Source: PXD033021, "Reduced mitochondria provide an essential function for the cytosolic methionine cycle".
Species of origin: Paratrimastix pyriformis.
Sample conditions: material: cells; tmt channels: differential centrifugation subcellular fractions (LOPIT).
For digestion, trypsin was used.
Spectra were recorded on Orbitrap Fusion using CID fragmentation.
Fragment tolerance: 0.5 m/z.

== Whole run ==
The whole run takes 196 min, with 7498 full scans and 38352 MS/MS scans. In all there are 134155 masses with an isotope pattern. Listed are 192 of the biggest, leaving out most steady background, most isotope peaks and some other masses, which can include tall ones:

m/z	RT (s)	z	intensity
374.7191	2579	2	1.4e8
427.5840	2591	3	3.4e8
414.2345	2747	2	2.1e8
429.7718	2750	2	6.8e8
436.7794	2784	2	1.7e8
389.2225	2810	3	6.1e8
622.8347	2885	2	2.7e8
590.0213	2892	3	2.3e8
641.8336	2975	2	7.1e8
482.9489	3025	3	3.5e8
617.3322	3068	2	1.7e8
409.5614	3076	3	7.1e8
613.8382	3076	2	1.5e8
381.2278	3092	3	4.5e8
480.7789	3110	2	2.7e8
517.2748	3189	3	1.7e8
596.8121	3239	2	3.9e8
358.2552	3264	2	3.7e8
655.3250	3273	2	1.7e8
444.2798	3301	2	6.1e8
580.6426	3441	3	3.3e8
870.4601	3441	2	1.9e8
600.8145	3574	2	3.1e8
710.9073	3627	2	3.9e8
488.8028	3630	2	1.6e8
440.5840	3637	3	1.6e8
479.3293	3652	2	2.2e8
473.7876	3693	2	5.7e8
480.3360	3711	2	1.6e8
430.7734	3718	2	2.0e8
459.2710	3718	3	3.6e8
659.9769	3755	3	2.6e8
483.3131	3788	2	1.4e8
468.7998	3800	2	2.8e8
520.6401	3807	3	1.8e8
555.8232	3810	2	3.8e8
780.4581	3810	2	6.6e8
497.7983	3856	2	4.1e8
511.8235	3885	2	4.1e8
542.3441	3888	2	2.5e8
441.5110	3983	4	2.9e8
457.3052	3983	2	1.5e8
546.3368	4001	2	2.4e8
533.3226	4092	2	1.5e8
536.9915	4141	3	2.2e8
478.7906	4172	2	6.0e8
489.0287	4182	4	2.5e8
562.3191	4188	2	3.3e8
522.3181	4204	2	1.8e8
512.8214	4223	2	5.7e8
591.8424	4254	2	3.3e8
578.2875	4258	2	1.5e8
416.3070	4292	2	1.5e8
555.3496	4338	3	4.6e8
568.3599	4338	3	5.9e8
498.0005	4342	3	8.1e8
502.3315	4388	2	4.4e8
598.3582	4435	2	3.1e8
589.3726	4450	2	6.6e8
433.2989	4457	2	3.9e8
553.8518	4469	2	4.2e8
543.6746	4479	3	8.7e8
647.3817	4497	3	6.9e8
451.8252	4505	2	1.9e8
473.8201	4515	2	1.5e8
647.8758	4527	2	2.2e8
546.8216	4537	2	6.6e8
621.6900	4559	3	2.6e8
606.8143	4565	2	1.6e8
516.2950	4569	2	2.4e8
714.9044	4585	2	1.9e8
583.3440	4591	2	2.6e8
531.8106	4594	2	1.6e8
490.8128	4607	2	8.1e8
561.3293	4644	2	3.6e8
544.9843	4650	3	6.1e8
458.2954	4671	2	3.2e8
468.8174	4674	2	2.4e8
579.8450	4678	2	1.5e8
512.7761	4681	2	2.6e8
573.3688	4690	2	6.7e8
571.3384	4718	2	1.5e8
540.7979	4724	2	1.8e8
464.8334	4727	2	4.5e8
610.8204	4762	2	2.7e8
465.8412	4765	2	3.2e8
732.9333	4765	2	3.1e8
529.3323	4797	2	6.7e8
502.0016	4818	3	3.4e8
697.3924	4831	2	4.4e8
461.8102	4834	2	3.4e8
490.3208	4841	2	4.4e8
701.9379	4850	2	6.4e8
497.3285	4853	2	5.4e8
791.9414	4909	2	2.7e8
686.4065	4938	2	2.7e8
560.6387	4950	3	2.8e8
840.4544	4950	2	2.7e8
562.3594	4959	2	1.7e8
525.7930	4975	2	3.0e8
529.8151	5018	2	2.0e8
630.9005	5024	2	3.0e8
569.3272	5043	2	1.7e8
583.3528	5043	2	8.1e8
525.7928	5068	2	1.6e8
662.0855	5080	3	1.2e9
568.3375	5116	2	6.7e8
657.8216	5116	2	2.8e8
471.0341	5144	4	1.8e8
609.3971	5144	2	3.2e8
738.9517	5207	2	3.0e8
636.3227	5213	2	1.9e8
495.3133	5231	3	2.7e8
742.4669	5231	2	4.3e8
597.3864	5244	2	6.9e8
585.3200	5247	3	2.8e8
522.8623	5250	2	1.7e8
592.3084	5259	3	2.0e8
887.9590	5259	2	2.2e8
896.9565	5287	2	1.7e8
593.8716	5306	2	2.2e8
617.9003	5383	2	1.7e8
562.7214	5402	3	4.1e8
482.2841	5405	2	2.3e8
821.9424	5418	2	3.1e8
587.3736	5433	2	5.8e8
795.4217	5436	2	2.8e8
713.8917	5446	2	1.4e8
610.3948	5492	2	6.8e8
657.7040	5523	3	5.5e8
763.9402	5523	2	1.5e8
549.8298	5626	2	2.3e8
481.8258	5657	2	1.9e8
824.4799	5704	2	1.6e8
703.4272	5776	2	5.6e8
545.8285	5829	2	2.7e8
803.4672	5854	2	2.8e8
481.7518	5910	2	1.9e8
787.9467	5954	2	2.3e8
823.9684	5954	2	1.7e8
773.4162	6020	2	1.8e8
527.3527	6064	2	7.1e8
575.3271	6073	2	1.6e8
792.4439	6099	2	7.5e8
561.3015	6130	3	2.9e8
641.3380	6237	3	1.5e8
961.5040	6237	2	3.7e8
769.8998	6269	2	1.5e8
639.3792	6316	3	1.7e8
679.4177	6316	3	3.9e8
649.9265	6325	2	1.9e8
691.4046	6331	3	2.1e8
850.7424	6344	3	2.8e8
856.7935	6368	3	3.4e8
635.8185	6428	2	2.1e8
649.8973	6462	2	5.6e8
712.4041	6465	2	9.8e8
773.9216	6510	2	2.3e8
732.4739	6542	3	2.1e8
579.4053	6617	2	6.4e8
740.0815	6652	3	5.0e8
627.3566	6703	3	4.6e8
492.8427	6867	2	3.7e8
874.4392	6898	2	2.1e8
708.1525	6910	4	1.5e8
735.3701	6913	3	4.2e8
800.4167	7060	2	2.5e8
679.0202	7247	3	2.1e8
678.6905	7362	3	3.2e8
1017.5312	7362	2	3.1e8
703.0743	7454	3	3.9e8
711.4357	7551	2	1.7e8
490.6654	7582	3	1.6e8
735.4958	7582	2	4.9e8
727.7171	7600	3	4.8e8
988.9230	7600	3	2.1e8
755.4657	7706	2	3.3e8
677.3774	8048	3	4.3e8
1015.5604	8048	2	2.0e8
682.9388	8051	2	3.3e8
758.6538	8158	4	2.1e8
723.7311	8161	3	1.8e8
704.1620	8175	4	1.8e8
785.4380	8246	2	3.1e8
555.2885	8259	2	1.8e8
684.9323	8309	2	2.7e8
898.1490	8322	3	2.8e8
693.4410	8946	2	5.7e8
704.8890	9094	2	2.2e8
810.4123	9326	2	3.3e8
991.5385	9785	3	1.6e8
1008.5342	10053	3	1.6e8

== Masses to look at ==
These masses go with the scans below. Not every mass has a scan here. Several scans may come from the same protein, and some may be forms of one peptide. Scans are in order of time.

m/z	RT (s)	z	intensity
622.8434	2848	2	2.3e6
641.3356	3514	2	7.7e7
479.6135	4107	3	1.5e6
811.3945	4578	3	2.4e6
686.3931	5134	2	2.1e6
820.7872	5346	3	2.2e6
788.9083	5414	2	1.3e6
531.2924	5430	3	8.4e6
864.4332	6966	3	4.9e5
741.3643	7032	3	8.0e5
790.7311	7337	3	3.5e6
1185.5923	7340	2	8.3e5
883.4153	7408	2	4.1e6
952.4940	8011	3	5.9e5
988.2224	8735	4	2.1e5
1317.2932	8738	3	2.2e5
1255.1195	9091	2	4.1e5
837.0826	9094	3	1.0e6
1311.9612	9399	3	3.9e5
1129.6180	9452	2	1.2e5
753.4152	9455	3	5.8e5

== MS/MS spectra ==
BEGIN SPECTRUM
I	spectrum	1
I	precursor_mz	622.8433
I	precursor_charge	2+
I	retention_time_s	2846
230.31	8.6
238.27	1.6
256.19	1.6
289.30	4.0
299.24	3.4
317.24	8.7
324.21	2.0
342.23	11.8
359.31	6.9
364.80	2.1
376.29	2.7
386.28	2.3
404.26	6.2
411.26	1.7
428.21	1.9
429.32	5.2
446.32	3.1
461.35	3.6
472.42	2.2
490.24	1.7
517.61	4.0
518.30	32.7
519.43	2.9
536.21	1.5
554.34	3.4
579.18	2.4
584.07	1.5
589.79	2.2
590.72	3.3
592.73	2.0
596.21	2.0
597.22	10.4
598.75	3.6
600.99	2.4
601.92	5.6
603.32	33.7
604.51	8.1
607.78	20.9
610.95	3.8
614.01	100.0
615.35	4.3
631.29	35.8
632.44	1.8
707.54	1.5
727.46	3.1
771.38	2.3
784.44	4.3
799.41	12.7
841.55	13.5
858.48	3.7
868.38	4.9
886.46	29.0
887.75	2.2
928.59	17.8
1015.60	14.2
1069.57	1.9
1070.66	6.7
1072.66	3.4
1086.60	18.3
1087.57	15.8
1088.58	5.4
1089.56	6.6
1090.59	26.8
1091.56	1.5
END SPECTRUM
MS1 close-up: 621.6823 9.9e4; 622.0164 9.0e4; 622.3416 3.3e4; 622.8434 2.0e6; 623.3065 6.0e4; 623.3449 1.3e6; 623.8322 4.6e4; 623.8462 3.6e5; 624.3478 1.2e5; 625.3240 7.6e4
Ion assignments: 359.31 (y(3)+ +PSR), 446.32 (y(4)+ +S), 727.46 (y(7)+ +IPA), 784.44 (y(8)+ +G), 841.55 (y(9)+ +G), 928.59 (y(10)+ +S), 317.24 (b(1)+ +(tmt)-S), 404.26 (b(2)+ +S), 461.35 (b(3)+ +G), 518.30 (b(4)+ +G), 631.29 (b(5)+ +I), 799.41 (b(7)+ +PA), 886.46 (b(8)+ +S), 1070.66 (b(10)+ +PS), 342.23 (y(3)-NH3+), 429.32 (y(4)-NH3+), 596.21 (y(6)-H2O+), 597.22 (y(6)-NH3+), 386.28 (b(2)-H2O+), 868.38 (b(8)-H2O+), 289.30 (a(1)+), 376.29 (a(2)+), 858.48 (a(8)+), 614.01 (prec-H2O++), 519.43 (b(4)+ iso1), 632.44 (b(5)+ iso1)
Best candidate: (tmt)-SSGGIPASPSR, firm
Source protein: Uncharacterized protein (PAPYR_113, A0ABQ8V1E3)

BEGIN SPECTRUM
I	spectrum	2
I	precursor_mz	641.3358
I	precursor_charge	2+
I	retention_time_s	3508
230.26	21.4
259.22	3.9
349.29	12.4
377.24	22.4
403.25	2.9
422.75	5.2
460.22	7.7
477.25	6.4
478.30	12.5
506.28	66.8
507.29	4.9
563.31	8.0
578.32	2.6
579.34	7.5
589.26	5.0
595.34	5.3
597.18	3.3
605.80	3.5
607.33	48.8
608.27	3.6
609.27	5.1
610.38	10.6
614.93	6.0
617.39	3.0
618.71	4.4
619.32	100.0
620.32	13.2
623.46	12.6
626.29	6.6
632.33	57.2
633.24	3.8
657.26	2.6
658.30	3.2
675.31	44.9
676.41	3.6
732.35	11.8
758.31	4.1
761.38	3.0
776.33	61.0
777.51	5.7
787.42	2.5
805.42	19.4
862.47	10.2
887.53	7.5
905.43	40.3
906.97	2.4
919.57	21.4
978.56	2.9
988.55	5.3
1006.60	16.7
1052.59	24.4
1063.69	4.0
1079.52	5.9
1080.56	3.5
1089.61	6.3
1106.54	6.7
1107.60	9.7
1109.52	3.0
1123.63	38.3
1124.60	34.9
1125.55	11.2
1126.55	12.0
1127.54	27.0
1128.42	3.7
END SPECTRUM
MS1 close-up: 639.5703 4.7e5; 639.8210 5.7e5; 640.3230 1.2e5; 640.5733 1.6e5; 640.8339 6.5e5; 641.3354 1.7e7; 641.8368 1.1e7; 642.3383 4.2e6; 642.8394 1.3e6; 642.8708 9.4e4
Ion assignments: 477.25 (y(5)+), 578.32 (y(6)+ +T), 675.31 (y(7)+ +P), 776.33 (y(8)+ +T), 905.43 (y(9)+ +E), 377.24 (b(1)+ +(tmt)-F), 506.28 (b(2)+ +E), 607.33 (b(3)+ +T), 805.42 (b(5)+ +PT), 862.47 (b(6)+ +G), 919.57 (b(7)+ +G), 1006.60 (b(8)+ +S), 1107.60 (b(9)+ +T), 259.22 (y(2)-NH3+), 403.25 (y(4)-NH3+), 460.22 (y(5)-NH3+), 230.26 (y(5)-H2O++), 657.26 (y(7)-H2O+), 658.30 (y(7)-NH3+), 758.31 (y(8)-H2O+), 589.26 (b(3)-H2O+), 787.42 (b(5)-H2O+), 988.55 (b(8)-H2O+), 1089.61 (b(9)-H2O+), 349.29 (a(1)+), 478.30 (a(2)+), 579.34 (a(3)+), 1079.52 (a(9)+), 632.33 (prec-H2O++), 507.29 (b(2)+ iso1), 608.27 (b(3)+ iso1)
Best candidate: (tmt)-FETPTGGSTR, firm
Source protein: Membrane-associated protein (PAPYR_1043, A0ABQ8UVC9)

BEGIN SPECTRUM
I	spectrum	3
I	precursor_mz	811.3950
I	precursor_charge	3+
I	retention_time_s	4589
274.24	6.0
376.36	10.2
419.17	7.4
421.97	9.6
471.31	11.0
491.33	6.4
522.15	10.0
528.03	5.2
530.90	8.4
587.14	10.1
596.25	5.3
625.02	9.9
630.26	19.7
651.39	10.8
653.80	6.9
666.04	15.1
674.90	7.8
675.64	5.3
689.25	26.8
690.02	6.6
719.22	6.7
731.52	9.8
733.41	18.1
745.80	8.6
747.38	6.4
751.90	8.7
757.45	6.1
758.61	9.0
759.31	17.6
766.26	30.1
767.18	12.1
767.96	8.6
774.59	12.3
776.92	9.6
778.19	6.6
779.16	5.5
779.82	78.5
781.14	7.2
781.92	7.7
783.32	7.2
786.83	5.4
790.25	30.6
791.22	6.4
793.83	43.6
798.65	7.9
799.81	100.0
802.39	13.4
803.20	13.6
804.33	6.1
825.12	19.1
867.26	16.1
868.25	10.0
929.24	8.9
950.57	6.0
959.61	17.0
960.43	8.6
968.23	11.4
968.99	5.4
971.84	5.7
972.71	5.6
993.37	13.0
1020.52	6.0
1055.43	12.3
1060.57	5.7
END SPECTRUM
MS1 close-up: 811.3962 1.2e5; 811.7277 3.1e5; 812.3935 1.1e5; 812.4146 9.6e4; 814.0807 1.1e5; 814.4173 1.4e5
Ion assignments: 376.36 (y(1)+ +K(tmt)), 491.33 (y(2)+ +D), 651.39 (y(3)+ +C(cam)), 766.26 (y(4)+ +D), 867.26 (y(5)+ +T), 968.23 (y(6)+ +T), 1055.43 (y(7)+ +S), 786.83 (y(12)++), 759.31 (b(6)+), 959.61 (b(8)+ +TV), 1060.57 (b(9)+ +T), 530.90 (b(9)++), 596.25 (b(10)++ +M), 653.80 (b(11)++ +D), 689.25 (b(12)++ +A), 783.32 (b(14)++ +ST), 774.59 (b(14)-H2O++), 825.12 (b(15)-H2O++), 767.18 (y(4)+ iso1), 868.25 (y(5)+ iso1), 960.43 (b(8)+ iso1)
Best candidate: (tmt)-TATAGQTVTMDASTTDC(cam)DK(tmt), good
Source protein: Membrane-associated protein (PAPYR_1043, A0ABQ8UVC9)

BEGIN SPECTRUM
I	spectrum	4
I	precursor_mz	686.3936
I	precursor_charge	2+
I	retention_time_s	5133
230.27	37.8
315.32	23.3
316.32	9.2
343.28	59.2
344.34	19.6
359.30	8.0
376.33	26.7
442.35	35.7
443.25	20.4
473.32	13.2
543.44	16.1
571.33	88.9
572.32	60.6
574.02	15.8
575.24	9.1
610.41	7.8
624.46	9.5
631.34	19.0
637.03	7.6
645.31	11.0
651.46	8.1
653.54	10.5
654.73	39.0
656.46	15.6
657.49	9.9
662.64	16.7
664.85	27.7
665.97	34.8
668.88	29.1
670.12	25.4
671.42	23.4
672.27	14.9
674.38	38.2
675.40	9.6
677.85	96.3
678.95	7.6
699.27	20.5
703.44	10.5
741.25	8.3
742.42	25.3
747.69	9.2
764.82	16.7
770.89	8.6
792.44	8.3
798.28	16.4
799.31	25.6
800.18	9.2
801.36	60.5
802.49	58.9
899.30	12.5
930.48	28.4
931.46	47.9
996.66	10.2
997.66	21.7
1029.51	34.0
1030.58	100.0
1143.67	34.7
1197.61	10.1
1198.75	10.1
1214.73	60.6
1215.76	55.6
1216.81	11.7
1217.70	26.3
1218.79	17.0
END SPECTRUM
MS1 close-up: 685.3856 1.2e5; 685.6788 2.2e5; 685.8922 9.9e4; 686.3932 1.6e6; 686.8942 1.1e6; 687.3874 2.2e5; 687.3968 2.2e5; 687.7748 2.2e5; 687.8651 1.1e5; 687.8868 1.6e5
Ion assignments: 376.33 (y(4)+), 631.34 (y(7)+ +GPT), 801.36 (y(9)+ +LG), 930.48 (y(10)+ +E), 1029.51 (y(11)+ +V), 343.28 (b(1)+ +(tmt)-L), 442.35 (b(2)+ +V), 571.33 (b(3)+ +E), 996.66 (b(8)+), 1197.61 (b(11)+ +GSG), 359.30 (y(4)-NH3+), 315.32 (a(1)+), 543.44 (a(3)+), 656.46 (a(4)+)
Best candidate: (tmt)-LVELGGPTGSGR, firm
Source protein: Multidrug resistance-associated protein (PAPYR_10083, A0ABQ8U8I9)

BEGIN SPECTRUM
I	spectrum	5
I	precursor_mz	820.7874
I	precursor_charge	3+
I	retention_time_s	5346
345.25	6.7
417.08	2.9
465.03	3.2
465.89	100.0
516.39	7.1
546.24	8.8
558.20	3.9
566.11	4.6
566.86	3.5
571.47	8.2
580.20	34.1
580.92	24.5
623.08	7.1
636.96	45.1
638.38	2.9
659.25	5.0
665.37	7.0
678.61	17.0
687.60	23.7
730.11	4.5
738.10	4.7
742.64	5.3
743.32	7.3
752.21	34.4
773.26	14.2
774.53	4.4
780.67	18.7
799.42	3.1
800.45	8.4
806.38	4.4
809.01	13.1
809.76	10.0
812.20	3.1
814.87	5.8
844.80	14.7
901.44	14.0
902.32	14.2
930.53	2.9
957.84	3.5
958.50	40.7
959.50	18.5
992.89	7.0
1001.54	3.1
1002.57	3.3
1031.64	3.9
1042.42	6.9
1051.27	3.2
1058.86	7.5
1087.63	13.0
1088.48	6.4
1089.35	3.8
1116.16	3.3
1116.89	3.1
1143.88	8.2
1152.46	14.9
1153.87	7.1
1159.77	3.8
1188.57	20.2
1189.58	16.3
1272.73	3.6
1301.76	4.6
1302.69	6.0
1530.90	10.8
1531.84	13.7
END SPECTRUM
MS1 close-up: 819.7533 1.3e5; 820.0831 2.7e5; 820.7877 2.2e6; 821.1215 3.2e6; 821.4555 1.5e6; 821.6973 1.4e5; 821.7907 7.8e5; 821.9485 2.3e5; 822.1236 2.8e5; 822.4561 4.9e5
Ion assignments: 546.24 (y(5)+), 659.25 (y(6)+ +L), 773.26 (y(7)+ +N), 958.50 (y(10)+ +GGA), 1087.63 (y(11)+ +E), 1188.57 (y(12)+ +T), 1301.76 (y(13)+ +I), 1530.90 (y(15)+ +TQ), 1058.86 (y(18)++ +K(tmt)LD), 345.25 (b(1)+ +(tmt)-D), 930.53 (b(4)+ +K(tmt)LD), 465.89 (b(4)++), 1031.64 (b(5)+ +T), 516.39 (b(5)++), 1159.77 (b(6)+ +Q), 580.20 (b(6)++), 1272.73 (b(7)+ +I), 636.96 (b(7)++), 687.60 (b(8)++ +T), 752.21 (b(9)++ +E), 780.67 (b(10)++ +G), 809.01 (b(11)++ +G), 844.80 (b(12)++ +A), 1001.54 (b(15)++ +NLS), 1051.27 (b(16)++ +V), 1143.88 (b(18)++ +GQ), 571.47 (b(6)-H2O++), 678.61 (b(8)-H2O++), 901.44 (y(9)+ or b(13)++), 959.50 (y(10)+ iso1), 1088.48 (y(11)+ iso1), 1189.58 (y(12)+ iso1)
Best candidate: (tmt)-DK(tmt)LDTQITEGGANLSVGQR, firm
Source protein: Multidrug resistance-associated protein (PAPYR_10083, A0ABQ8U8I9)

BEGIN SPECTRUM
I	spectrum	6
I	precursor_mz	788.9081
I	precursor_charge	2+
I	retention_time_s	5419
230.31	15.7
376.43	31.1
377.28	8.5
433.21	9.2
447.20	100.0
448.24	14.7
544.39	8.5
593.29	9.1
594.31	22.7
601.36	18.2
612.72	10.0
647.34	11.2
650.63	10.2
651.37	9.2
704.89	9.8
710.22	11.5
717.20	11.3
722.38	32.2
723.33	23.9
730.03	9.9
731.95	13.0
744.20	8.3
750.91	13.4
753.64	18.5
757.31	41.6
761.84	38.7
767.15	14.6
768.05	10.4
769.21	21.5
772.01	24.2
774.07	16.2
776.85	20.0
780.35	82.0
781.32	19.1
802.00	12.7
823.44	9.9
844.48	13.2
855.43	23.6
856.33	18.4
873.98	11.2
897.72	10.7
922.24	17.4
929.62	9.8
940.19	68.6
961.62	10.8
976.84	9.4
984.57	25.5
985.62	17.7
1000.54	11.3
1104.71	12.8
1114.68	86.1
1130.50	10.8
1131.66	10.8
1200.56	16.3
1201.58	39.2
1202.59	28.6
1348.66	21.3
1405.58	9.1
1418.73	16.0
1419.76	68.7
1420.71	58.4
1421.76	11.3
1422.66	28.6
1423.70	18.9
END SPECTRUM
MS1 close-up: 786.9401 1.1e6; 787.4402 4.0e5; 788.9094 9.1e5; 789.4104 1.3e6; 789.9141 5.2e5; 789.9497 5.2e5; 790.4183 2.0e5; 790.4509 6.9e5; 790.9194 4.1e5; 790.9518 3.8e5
Ion assignments: 376.43 (y(1)+ +K(tmt)), 447.20 (y(2)+ +A), 594.31 (y(3)+ +F), 855.43 (y(5)+ +TC(cam)), 984.57 (y(6)+ +Q(deam)), 1200.56 (y(8)+ +SE), 593.29 (b(3)+ +(tmt)-FSE), 722.38 (b(4)+ +Q(deam)), 823.44 (b(5)+ +T), 1130.50 (b(7)+ +C(cam)F), 1201.58 (b(8)+ +A), 780.35 (prec-H2O++), 448.24 (y(2)+ iso1), 985.62 (y(6)+ iso1), 1202.59 (b(8)+ iso1)
Best candidate: (tmt)-FSEQ(deam)TC(cam)FAK(tmt), firm
Source protein: Membrane-associated protein (PAPYR_1043, A0ABQ8UVC9)

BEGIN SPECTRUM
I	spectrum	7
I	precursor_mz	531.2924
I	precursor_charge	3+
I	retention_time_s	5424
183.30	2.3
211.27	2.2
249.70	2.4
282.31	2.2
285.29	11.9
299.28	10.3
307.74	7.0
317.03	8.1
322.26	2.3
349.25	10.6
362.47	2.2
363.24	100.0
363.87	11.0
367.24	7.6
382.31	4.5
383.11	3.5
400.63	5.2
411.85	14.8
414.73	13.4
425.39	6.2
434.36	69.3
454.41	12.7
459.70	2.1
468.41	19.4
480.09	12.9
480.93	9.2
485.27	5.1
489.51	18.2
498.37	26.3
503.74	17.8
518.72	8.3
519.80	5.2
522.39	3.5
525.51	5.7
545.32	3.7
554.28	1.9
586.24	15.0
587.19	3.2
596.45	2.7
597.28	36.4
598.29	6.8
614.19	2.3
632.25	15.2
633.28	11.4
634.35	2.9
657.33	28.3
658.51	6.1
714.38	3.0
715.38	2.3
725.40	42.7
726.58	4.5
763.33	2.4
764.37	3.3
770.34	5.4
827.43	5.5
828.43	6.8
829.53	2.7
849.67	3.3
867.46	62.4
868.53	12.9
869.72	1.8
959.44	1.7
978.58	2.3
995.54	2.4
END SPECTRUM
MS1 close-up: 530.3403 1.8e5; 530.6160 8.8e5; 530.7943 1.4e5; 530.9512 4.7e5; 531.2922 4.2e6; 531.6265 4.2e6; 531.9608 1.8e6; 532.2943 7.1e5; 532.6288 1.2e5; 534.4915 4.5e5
Ion assignments: 322.26 (y(2)+ +FR), 485.27 (y(3)+ +Y), 586.24 (y(4)+ +T), 657.33 (y(5)+ +A), 770.34 (y(6)+ +L), 867.46 (y(7)+ +P), 434.36 (y(7)++), 995.54 (y(8)+ +Q), 367.24 (b(1)+ +(tmt)-H), 249.70 (b(2)++ +M), 597.28 (b(3)+ +V), 299.28 (b(3)++), 725.40 (b(4)+ +Q), 363.24 (b(4)++), 411.85 (b(5)++ +P), 468.41 (b(6)++ +L), 503.74 (b(7)++ +A), 498.37 (y(8)++ or b(2)+), 587.19 (y(4)+ iso1), 598.29 (b(3)+ iso1), 658.51 (y(5)+ iso1), 726.58 (b(4)+ iso1), 868.53 (y(7)+ iso1)
Best candidate: (tmt)-HMVQPLATYFR, firm
Source protein: Membrane-associated protein (PAPYR_1043, A0ABQ8UVC9)

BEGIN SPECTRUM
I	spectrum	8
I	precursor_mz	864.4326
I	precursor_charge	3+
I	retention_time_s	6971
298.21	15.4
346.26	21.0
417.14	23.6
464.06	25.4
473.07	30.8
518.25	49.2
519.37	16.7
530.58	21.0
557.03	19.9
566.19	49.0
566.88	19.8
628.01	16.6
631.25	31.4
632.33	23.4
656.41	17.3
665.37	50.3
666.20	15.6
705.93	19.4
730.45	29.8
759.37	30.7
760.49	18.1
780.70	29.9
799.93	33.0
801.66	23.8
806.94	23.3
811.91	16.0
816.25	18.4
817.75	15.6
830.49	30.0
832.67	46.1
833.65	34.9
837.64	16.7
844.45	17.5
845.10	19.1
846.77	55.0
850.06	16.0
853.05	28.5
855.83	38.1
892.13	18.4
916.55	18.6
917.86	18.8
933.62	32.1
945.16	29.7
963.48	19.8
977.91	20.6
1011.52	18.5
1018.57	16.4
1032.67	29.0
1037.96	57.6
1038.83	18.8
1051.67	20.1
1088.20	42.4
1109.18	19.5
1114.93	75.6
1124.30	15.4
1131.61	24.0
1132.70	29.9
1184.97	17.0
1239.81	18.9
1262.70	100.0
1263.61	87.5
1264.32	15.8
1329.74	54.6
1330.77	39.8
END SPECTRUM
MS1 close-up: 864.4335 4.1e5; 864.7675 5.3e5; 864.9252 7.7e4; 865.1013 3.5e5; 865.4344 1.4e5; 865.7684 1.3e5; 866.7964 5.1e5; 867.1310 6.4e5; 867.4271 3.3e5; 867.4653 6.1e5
Ion assignments: 346.26 (y(3)+ +NGR), 417.14 (y(4)+ +A), 518.25 (y(5)+ +T), 631.25 (y(6)+ +L), 933.62 (y(9)+ +SSQ), 1032.67 (y(10)+ +V), 1329.74 (y(13)+ +PAE), 665.37 (y(13)++), 1131.61 (b(9)+), 1262.70 (b(10)+ +M), 780.70 (b(13)++ +PAE), 1037.96 (b(18)++), 1088.20 (b(19)++ +T), 1114.93 (b(20)-H2O++), 759.37 (y(7)+ or b(5)+), 846.77 (y(8)+ or b(6)+), 519.37 (y(5)+ iso1), 1263.61 (b(10)+ iso1), 1330.77 (y(13)+ iso1)
Best candidate: (tmt)-ALESESVDAMPAEVSSQLTANGR, firm
Source protein: Membrane-associated protein (PAPYR_1043, A0ABQ8UVC9)

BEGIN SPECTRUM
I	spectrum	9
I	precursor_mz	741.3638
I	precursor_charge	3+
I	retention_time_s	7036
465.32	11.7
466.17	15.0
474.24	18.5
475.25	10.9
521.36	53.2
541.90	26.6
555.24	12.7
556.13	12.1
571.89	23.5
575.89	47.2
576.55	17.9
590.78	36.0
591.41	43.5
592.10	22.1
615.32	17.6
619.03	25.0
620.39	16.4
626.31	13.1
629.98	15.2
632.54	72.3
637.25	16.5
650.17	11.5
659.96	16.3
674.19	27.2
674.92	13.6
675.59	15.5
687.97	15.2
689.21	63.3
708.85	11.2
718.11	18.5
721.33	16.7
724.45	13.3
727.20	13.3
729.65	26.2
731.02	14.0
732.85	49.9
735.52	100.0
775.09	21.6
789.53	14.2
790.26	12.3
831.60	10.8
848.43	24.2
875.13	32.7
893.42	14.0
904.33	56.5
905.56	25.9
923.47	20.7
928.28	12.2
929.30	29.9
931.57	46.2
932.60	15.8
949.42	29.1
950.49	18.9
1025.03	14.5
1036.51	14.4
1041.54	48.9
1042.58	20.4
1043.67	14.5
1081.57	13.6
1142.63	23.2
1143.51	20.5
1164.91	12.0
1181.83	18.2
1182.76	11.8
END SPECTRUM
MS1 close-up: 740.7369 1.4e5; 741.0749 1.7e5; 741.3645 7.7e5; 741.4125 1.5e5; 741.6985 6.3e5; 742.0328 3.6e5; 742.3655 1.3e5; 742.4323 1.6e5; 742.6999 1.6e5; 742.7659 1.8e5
Ion assignments: 474.24 (y(3)+ +IWR), 674.19 (y(5)+ +AE), 789.53 (y(6)+ +D), 904.33 (y(7)+ +D), 1041.54 (y(8)+ +H), 521.36 (y(8)++), 1142.63 (y(9)+ +T), 571.89 (y(9)++), 637.25 (y(10)++ +M), 687.97 (y(11)++ +T), 620.39 (b(3)+ +(tmt)-YNL), 848.43 (b(5)+ +DL), 949.42 (b(6)+ +T), 591.41 (b(8)++ +MT), 659.96 (b(9)++ +H), 775.09 (b(11)++ +DD), 875.13 (b(13)++ +AE), 931.57 (b(14)++ +I), 950.49 (b(6)+ iso1), 1042.58 (y(8)+ iso1), 1143.51 (y(9)+ iso1)
Best candidate: (tmt)-YNLDLTMTHDDAEIWR, firm
Source protein: Multidrug resistance-associated protein (PAPYR_10083, A0ABQ8U8I9)

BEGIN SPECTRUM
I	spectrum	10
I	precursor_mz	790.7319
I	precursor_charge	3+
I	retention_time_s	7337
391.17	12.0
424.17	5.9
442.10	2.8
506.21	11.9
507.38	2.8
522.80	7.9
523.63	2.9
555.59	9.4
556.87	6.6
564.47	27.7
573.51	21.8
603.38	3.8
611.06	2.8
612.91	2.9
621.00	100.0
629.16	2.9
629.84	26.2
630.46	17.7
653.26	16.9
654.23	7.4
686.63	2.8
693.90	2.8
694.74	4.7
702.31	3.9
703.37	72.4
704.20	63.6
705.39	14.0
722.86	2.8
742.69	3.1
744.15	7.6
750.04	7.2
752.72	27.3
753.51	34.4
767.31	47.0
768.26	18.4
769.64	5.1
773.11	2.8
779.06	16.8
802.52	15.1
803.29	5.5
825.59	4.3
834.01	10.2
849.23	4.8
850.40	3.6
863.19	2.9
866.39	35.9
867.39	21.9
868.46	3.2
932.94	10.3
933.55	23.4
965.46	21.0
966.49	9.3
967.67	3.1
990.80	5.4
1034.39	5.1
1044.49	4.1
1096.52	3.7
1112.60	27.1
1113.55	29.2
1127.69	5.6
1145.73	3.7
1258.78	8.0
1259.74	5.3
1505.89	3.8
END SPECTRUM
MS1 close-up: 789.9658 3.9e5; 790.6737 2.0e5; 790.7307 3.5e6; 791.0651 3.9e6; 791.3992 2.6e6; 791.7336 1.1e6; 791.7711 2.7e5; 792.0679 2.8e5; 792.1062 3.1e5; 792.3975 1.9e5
Ion assignments: 391.17 (y(3)+ +SER), 506.21 (y(4)+ +D), 653.26 (y(5)+ +F), 767.31 (y(6)+ +N), 866.39 (y(7)+ +V), 965.46 (y(8)+ +V), 1112.60 (y(9)+ +F), 556.87 (y(9)++), 834.01 (y(14)++), 603.38 (b(4)+), 1044.49 (b(8)+), 573.51 (b(9)++ +T), 1258.78 (b(10)+ +L), 629.84 (b(10)++), 703.37 (b(11)++ +F), 752.72 (b(12)++ +V), 802.52 (b(13)++ +V), 932.94 (b(15)++ +NF), 564.47 (b(9)-H2O++), 621.00 (b(10)-H2O++), 507.38 (y(4)+ iso1), 654.23 (y(5)+ iso1), 768.26 (y(6)+ iso1), 867.39 (y(7)+ iso1), 966.49 (y(8)+ iso1), 1259.74 (b(10)+ iso1)
Best candidate: (tmt)-SANTTPNETLFVVNFDSER, firm
Source protein: RNA recognition motif domain (PAPYR_1198, A0ABQ8UXD5)

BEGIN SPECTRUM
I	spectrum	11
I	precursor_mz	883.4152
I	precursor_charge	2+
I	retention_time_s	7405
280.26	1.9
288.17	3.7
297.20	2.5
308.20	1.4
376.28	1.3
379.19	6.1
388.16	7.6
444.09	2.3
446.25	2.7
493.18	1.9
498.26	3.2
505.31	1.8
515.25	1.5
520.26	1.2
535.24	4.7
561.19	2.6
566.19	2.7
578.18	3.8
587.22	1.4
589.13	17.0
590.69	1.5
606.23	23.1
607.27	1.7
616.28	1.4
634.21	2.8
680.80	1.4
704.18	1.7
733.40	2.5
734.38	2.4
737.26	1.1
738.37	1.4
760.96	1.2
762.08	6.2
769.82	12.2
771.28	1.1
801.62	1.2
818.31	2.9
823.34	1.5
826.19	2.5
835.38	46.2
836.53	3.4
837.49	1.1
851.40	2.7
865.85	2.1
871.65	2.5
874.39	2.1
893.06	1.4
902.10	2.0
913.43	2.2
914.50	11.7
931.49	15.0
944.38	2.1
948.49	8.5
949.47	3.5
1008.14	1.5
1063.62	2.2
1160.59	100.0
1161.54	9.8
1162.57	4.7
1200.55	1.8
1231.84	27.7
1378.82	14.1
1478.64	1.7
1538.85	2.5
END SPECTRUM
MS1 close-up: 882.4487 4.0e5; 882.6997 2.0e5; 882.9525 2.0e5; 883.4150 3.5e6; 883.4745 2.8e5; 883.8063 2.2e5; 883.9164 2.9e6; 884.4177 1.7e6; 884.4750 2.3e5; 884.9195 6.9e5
Ion assignments: 288.17 (y(2)+ +LR), 566.19 (y(4)+ +YD), 738.37 (y(6)+ +GD), 835.38 (y(7)+ +P), 948.49 (y(8)+ +L), 1063.62 (y(9)+ +D), 1160.59 (y(10)+ +P), 1378.82 (y(12)+ +FA), 769.82 (y(13)++ +C(cam)), 388.16 (b(3)+ +NLC(cam)), 535.24 (b(4)+ +F), 606.23 (b(5)+ +A), 818.31 (b(7)+ +PD), 1200.55 (b(11)+), 1478.64 (b(13)+ +YD), 589.13 (b(5)-NH3+), 913.43 (b(8)-H2O+), 914.50 (b(8)-NH3+), 578.18 (a(5)+), 931.49 (b(8)+ or y(8)-NH3+), 874.39 (prec-H2O++), 607.27 (b(5)+ iso1), 836.53 (y(7)+ iso1), 949.47 (y(8)+ iso1), 1161.54 (y(10)+ iso1)
Best candidate: NLC(cam)FAPDLPGDYDLR, firm
Source protein: Membrane-associated protein (PAPYR_1043, A0ABQ8UVC9)

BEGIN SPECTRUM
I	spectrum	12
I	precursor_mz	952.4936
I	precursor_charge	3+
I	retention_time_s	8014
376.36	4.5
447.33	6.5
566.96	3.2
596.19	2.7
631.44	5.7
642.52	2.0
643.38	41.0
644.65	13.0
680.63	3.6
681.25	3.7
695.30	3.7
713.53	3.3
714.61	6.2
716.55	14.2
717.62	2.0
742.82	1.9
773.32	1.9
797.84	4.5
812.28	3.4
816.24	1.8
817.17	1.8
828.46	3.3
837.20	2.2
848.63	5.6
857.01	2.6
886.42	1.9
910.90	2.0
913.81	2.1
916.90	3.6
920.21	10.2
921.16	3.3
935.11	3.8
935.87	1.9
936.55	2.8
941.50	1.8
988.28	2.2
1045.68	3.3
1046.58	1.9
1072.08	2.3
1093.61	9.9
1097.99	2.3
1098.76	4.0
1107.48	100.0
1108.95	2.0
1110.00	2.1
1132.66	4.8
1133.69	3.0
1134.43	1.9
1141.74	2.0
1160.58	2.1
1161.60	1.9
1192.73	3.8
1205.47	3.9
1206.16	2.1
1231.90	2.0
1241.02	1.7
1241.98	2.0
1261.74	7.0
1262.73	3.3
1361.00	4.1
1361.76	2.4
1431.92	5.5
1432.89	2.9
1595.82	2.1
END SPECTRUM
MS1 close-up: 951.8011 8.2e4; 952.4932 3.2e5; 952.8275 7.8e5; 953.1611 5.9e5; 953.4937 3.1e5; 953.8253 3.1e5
Ion assignments: 376.36 (y(1)+ +K(tmt)), 447.33 (y(2)+ +A), 643.38 (y(4)+ +PV), 714.61 (y(5)+ +A), 828.46 (y(6)+ +N), 1045.68 (y(8)+ +GC(cam)), 1160.58 (y(9)+ +D), 920.21 (b(7)+), 1132.66 (b(9)+ +LV), 1361.00 (b(11)+ +EV), 1431.92 (b(12)+ +A), 716.55 (b(12)++), 848.63 (b(14)++ +YT), 1107.48 (b(19)++), 921.16 (b(7)+ iso1), 1046.58 (y(8)+ iso1), 1133.69 (b(9)+ iso1), 1161.60 (y(9)+ iso1), 1432.89 (b(12)+ iso1)
Best candidate: (tmt)-AAQ(deam)TGNFLVEVAYTDGC(cam)NAPVAK(tmt), tentative or (tmt)-AAQTGN(deam)FLVEVAYTDGC(cam)NAPVAK(tmt), tentative
The fragments leave the site open.
Source protein: Membrane-associated protein (PAPYR_1043, A0ABQ8UVC9)

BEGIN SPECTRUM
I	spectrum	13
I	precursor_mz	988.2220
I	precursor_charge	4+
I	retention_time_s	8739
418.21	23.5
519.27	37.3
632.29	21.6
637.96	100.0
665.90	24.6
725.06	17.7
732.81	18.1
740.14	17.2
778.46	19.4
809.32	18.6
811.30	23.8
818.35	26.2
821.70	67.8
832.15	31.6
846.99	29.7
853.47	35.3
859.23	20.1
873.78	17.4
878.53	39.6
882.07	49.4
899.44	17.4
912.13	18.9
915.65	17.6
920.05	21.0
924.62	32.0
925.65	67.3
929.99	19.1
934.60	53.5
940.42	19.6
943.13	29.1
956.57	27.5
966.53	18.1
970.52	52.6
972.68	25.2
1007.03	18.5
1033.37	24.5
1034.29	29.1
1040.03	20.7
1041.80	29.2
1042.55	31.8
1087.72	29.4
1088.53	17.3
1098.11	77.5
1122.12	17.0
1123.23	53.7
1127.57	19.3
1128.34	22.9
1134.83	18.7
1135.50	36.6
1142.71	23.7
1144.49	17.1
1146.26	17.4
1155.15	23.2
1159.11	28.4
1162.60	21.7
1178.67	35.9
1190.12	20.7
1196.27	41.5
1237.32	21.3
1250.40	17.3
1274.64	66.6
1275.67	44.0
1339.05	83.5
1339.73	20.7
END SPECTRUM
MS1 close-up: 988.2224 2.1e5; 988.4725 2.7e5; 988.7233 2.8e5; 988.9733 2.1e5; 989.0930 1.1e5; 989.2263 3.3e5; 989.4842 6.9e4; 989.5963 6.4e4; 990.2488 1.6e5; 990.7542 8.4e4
Ion assignments: 418.21 (y(4)+), 519.27 (y(5)+ +T), 632.29 (y(6)+ +L), 934.60 (y(9)+ +SSQ), 1162.60 (y(11)+ +EV), 665.90 (y(13)++ +PA), 882.07 (y(17)++), 925.65 (y(18)++ +S), 1098.11 (y(21)++ +ESE), 1190.12 (y(23)++ +AL), 1339.05 (y(26)++ +PSL), 899.44 (b(6)+), 956.57 (b(7)+ +G), 1127.57 (b(9)+ +GN), 1274.64 (b(10)+ +F), 1237.32 (b(22)++), 1033.37 (y(10)+ or y(20)++), 1144.49 (y(11)-H2O+ or b(20)++), 1275.67 (b(10)+ iso1)
Best candidate: (tmt)-YNSGTFGGNFPSLALESESVDAM(ox)PAEVSSQLTAN(deam)GR, good
Source protein: Membrane-associated protein (PAPYR_1043, A0ABQ8UVC9)

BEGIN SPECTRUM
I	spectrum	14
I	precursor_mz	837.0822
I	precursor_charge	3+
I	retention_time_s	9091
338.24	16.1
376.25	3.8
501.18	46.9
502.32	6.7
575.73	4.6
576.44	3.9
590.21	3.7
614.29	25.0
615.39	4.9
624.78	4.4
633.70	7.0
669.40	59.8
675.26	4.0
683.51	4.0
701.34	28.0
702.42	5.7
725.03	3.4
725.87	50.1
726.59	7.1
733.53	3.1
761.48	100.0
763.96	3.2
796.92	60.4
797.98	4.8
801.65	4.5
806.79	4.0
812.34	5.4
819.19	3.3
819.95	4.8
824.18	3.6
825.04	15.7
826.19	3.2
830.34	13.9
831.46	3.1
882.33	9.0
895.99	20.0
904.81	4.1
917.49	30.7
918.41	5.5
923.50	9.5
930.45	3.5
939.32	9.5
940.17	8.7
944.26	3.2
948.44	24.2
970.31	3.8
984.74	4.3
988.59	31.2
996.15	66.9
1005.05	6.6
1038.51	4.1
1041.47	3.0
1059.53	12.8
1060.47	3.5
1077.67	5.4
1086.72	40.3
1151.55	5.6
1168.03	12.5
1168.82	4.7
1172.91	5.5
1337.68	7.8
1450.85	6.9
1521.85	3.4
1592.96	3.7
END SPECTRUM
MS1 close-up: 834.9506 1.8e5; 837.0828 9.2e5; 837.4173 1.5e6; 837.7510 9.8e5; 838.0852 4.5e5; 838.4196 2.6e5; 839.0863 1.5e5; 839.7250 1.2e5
Ion assignments: 338.24 (y(2)+ +YR), 501.18 (y(3)+ +Y), 614.29 (y(4)+ +L), 701.34 (y(5)+ +S), 830.34 (y(6)+ +E), 917.49 (y(7)+ +S), 988.59 (y(8)+ +A), 1059.53 (y(9)+ +A), 590.21 (b(4)+), 923.50 (b(7)+ +SFV), 1038.51 (b(8)+ +D), 1151.55 (b(9)+ +L), 1337.68 (b(11)+ +DA), 669.40 (b(11)++), 1450.85 (b(12)+ +L), 725.87 (b(12)++), 1521.85 (b(13)+ +A), 761.48 (b(13)++), 1592.96 (b(14)+ +A), 796.92 (b(14)++), 948.44 (b(17)++ +SES), 1005.05 (b(18)++ +L), 1086.72 (b(19)++ +Y), 1168.03 (b(20)++ +Y), 812.34 (y(6)-H2O+), 1041.47 (y(9)-H2O+), 624.78 (b(10)-H2O++), 895.99 (b(16)-H2O++), 939.32 (b(17)-H2O++), 996.15 (b(18)-H2O++), 1077.67 (b(19)-H2O++), 502.32 (y(3)+ iso1), 615.39 (y(4)+ iso1), 702.42 (y(5)+ iso1), 918.41 (y(7)+ iso1), 1060.47 (y(9)+ iso1)
Best candidate: (tmt)-DGSTSFVDLDALAASESLYYR, firm
Source protein: Membrane-associated protein (PAPYR_1043, A0ABQ8UVC9)

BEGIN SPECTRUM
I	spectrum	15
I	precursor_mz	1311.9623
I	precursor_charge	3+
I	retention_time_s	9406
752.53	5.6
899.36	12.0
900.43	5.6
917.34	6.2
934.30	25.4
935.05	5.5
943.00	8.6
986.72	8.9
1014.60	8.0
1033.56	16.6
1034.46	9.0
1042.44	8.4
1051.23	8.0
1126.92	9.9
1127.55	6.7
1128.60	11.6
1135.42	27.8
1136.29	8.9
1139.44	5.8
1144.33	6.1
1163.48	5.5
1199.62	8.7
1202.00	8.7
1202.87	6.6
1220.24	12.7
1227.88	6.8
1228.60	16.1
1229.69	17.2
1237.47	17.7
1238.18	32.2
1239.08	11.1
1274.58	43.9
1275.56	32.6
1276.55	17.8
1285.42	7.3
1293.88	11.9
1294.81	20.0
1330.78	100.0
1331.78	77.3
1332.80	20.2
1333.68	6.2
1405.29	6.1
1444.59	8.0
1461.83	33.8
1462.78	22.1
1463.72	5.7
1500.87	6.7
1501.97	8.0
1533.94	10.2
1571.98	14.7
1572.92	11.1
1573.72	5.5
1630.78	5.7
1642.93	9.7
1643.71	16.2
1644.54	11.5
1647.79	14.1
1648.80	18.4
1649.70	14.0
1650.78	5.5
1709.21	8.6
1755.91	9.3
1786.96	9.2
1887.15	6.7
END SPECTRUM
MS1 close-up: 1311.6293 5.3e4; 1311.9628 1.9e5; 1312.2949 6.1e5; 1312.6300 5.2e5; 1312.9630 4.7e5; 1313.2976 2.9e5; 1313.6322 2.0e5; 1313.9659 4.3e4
Against scan 13, the neutral mass is about 15.99 Da lighter. Shared peaks include scan 13's b(6)+, b(9)+, b(10)+, b(22)++ and y(9)+.
Ion assignments: 934.30 (y(9)+), 1033.56 (y(10)+ +V), 1461.83 (y(14)+), 1647.79 (y(16)+ +DA), 1238.18 (y(24)++), 752.53 (b(5)+), 899.36 (b(6)+ +F), 1127.55 (b(9)+ +GGN), 1274.58 (b(10)+ +F), 1571.98 (b(13)+ +PSL), 1755.91 (b(15)+ +AL), 986.72 (b(17)++ +ES), 1051.23 (b(18)++ +E), 1144.33 (b(20)++ +SV), 1202.00 (b(21)++ +D), 1237.47 (b(22)++ +A), 1500.87 (b(27)++), 1630.78 (y(16)-NH3+), 1229.69 (y(24)-H2O++), 1293.88 (b(23)-H2O++), 1330.78 (y(13)+ or y(26)++), 900.43 (b(6)+ iso1), 1034.46 (y(10)+ iso1), 1275.56 (b(10)+ iso1), 1462.78 (y(14)+ iso1), 1572.92 (b(13)+ iso1)
Best candidate: (tmt)-YNSGTFGGNFPSLALESESVDAMPAEVSSQLTAN(deam)GR, tentative or (tmt)-YNSGTFGGNFPSLALESESVDAMPAEVSSQ(deam)LTANGR, speculative
The fragments leave the site open.
Source protein: Membrane-associated protein (PAPYR_1043, A0ABQ8UVC9), if the peptide is right

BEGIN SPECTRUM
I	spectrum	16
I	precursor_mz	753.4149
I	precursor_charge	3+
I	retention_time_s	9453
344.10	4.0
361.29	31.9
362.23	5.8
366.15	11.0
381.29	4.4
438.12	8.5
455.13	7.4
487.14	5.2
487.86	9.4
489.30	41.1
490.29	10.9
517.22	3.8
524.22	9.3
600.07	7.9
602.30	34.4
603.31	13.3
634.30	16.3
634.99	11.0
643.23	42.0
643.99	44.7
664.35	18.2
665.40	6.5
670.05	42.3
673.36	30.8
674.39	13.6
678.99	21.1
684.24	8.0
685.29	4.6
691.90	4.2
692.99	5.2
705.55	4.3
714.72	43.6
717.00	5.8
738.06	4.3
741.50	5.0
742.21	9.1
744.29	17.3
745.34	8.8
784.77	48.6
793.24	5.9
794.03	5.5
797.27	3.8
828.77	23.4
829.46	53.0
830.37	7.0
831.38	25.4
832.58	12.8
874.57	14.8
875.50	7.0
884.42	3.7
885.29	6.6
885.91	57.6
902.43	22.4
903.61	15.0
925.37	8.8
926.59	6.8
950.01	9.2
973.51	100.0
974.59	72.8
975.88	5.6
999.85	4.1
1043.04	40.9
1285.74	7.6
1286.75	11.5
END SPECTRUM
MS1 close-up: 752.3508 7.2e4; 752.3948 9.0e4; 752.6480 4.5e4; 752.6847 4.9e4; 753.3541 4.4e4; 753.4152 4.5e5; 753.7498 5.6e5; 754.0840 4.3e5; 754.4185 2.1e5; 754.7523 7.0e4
Ion assignments: 361.29 (y(2)+ +WR), 602.30 (y(4)+ +LQ), 673.36 (y(5)+ +A), 744.29 (y(6)+ +A), 831.38 (y(7)+ +S), 902.43 (y(8)+ +A), 692.99 (y(14)++), 517.22 (b(2)+ +(tmt)-TW), 664.35 (b(3)+ +F), 874.57 (b(5)+ +PL), 600.07 (b(9)++), 678.99 (b(11)++ +SA), 714.72 (b(12)++ +A), 828.77 (b(15)++ +SAA), 885.91 (b(16)++ +L), 950.01 (b(17)++ +Q), 1043.04 (b(18)++ +W), 344.10 (y(2)-NH3+), 884.42 (y(8)-H2O+), 670.05 (b(11)-H2O++), 705.55 (b(12)-H2O++), 489.30 (y(3)+ or a(2)+), 634.30 (b(10)-H2O++ or y(13)-H2O++), 643.23 (y(13)++ or b(10)++), 973.51 (y(9)+ or b(6)+), 362.23 (y(2)+ iso1), 603.31 (y(4)+ iso1), 665.40 (b(3)+ iso1), 674.39 (y(5)+ iso1), 745.34 (y(6)+ iso1), 832.58 (y(7)+ iso1), 875.50 (b(5)+ iso1), 903.61 (y(8)+ iso1)
Best candidate: (tmt)-TWFPLVPAGSAASAALQWR, firm
Source protein: Membrane-associated protein (PAPYR_1043, A0ABQ8UVC9)

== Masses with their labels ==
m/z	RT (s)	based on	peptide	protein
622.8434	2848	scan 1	(tmt)-SSGGIPASPSR	Uncharacterized protein (A0ABQ8V1E3)
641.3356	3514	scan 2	(tmt)-FETPTGGSTR	Membrane-associated protein (A0ABQ8UVC9)
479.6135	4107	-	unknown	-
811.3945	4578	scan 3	(tmt)-TATAGQTVTMDASTTDC(cam)DK(tmt)	Membrane-associated protein (A0ABQ8UVC9)
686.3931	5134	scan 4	(tmt)-LVELGGPTGSGR	Multidrug resistance-associated protein (A0ABQ8U8I9)
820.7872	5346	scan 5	(tmt)-DK(tmt)LDTQITEGGANLSVGQR	Multidrug resistance-associated protein (A0ABQ8U8I9)
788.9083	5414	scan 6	(tmt)-FSEQ(deam)TC(cam)FAK(tmt)	Membrane-associated protein (A0ABQ8UVC9)
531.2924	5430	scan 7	(tmt)-HMVQPLATYFR	Membrane-associated protein (A0ABQ8UVC9)
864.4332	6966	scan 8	(tmt)-ALESESVDAMPAEVSSQLTANGR	Membrane-associated protein (A0ABQ8UVC9)
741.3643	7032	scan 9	(tmt)-YNLDLTMTHDDAEIWR	Multidrug resistance-associated protein (A0ABQ8U8I9)
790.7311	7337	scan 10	(tmt)-SANTTPNETLFVVNFDSER	RNA recognition motif domain (A0ABQ8UXD5)
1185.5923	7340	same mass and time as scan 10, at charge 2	(tmt)-SANTTPNETLFVVNFDSER	RNA recognition motif domain (A0ABQ8UXD5)
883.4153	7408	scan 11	NLC(cam)FAPDLPGDYDLR	Membrane-associated protein (A0ABQ8UVC9)
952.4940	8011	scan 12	(tmt)-AAQ(deam)TGNFLVEVAYTDGC(cam)NAPVAK(tmt) (site uncertain)	Membrane-associated protein (A0ABQ8UVC9)
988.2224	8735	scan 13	(tmt)-YNSGTFGGNFPSLALESESVDAM(ox)PAEVSSQLTAN(deam)GR	Membrane-associated protein (A0ABQ8UVC9)
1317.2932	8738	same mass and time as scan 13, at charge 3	(tmt)-YNSGTFGGNFPSLALESESVDAM(ox)PAEVSSQLTAN(deam)GR	Membrane-associated protein (A0ABQ8UVC9)
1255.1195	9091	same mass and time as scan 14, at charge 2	(tmt)-DGSTSFVDLDALAASESLYYR	Membrane-associated protein (A0ABQ8UVC9)
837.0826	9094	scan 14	(tmt)-DGSTSFVDLDALAASESLYYR	Membrane-associated protein (A0ABQ8UVC9)
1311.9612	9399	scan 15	(tmt)-YNSGTFGGNFPSLALESESVDAMPAEVSSQLTAN(deam)GR (uncertain)	Membrane-associated protein (A0ABQ8UVC9), if the peptide is right
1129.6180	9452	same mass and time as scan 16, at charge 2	(tmt)-TWFPLVPAGSAASAALQWR	Membrane-associated protein (A0ABQ8UVC9)
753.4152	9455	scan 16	(tmt)-TWFPLVPAGSAASAALQWR	Membrane-associated protein (A0ABQ8UVC9)

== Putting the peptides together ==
- Scans 2, 3, 6, 7, 8, 11, 12, 13, 14 and 16: 10 peptides of Membrane-associated protein (PAPYR_1043, A0ABQ8UVC9). These scans cover residues 672-680, 690-725, 906-924, 1055-1077, 1131-1151, 1301-1315, 1367-1387 and 1478-1496 of its 1609 residues. Scan 15 may belong here too.
- Scans 4, 5 and 9: 3 peptides of Multidrug resistance-associated protein (PAPYR_10083, A0ABQ8U8I9). These scans cover residues 332-343, 379-394 and 410-428 of its 530 residues.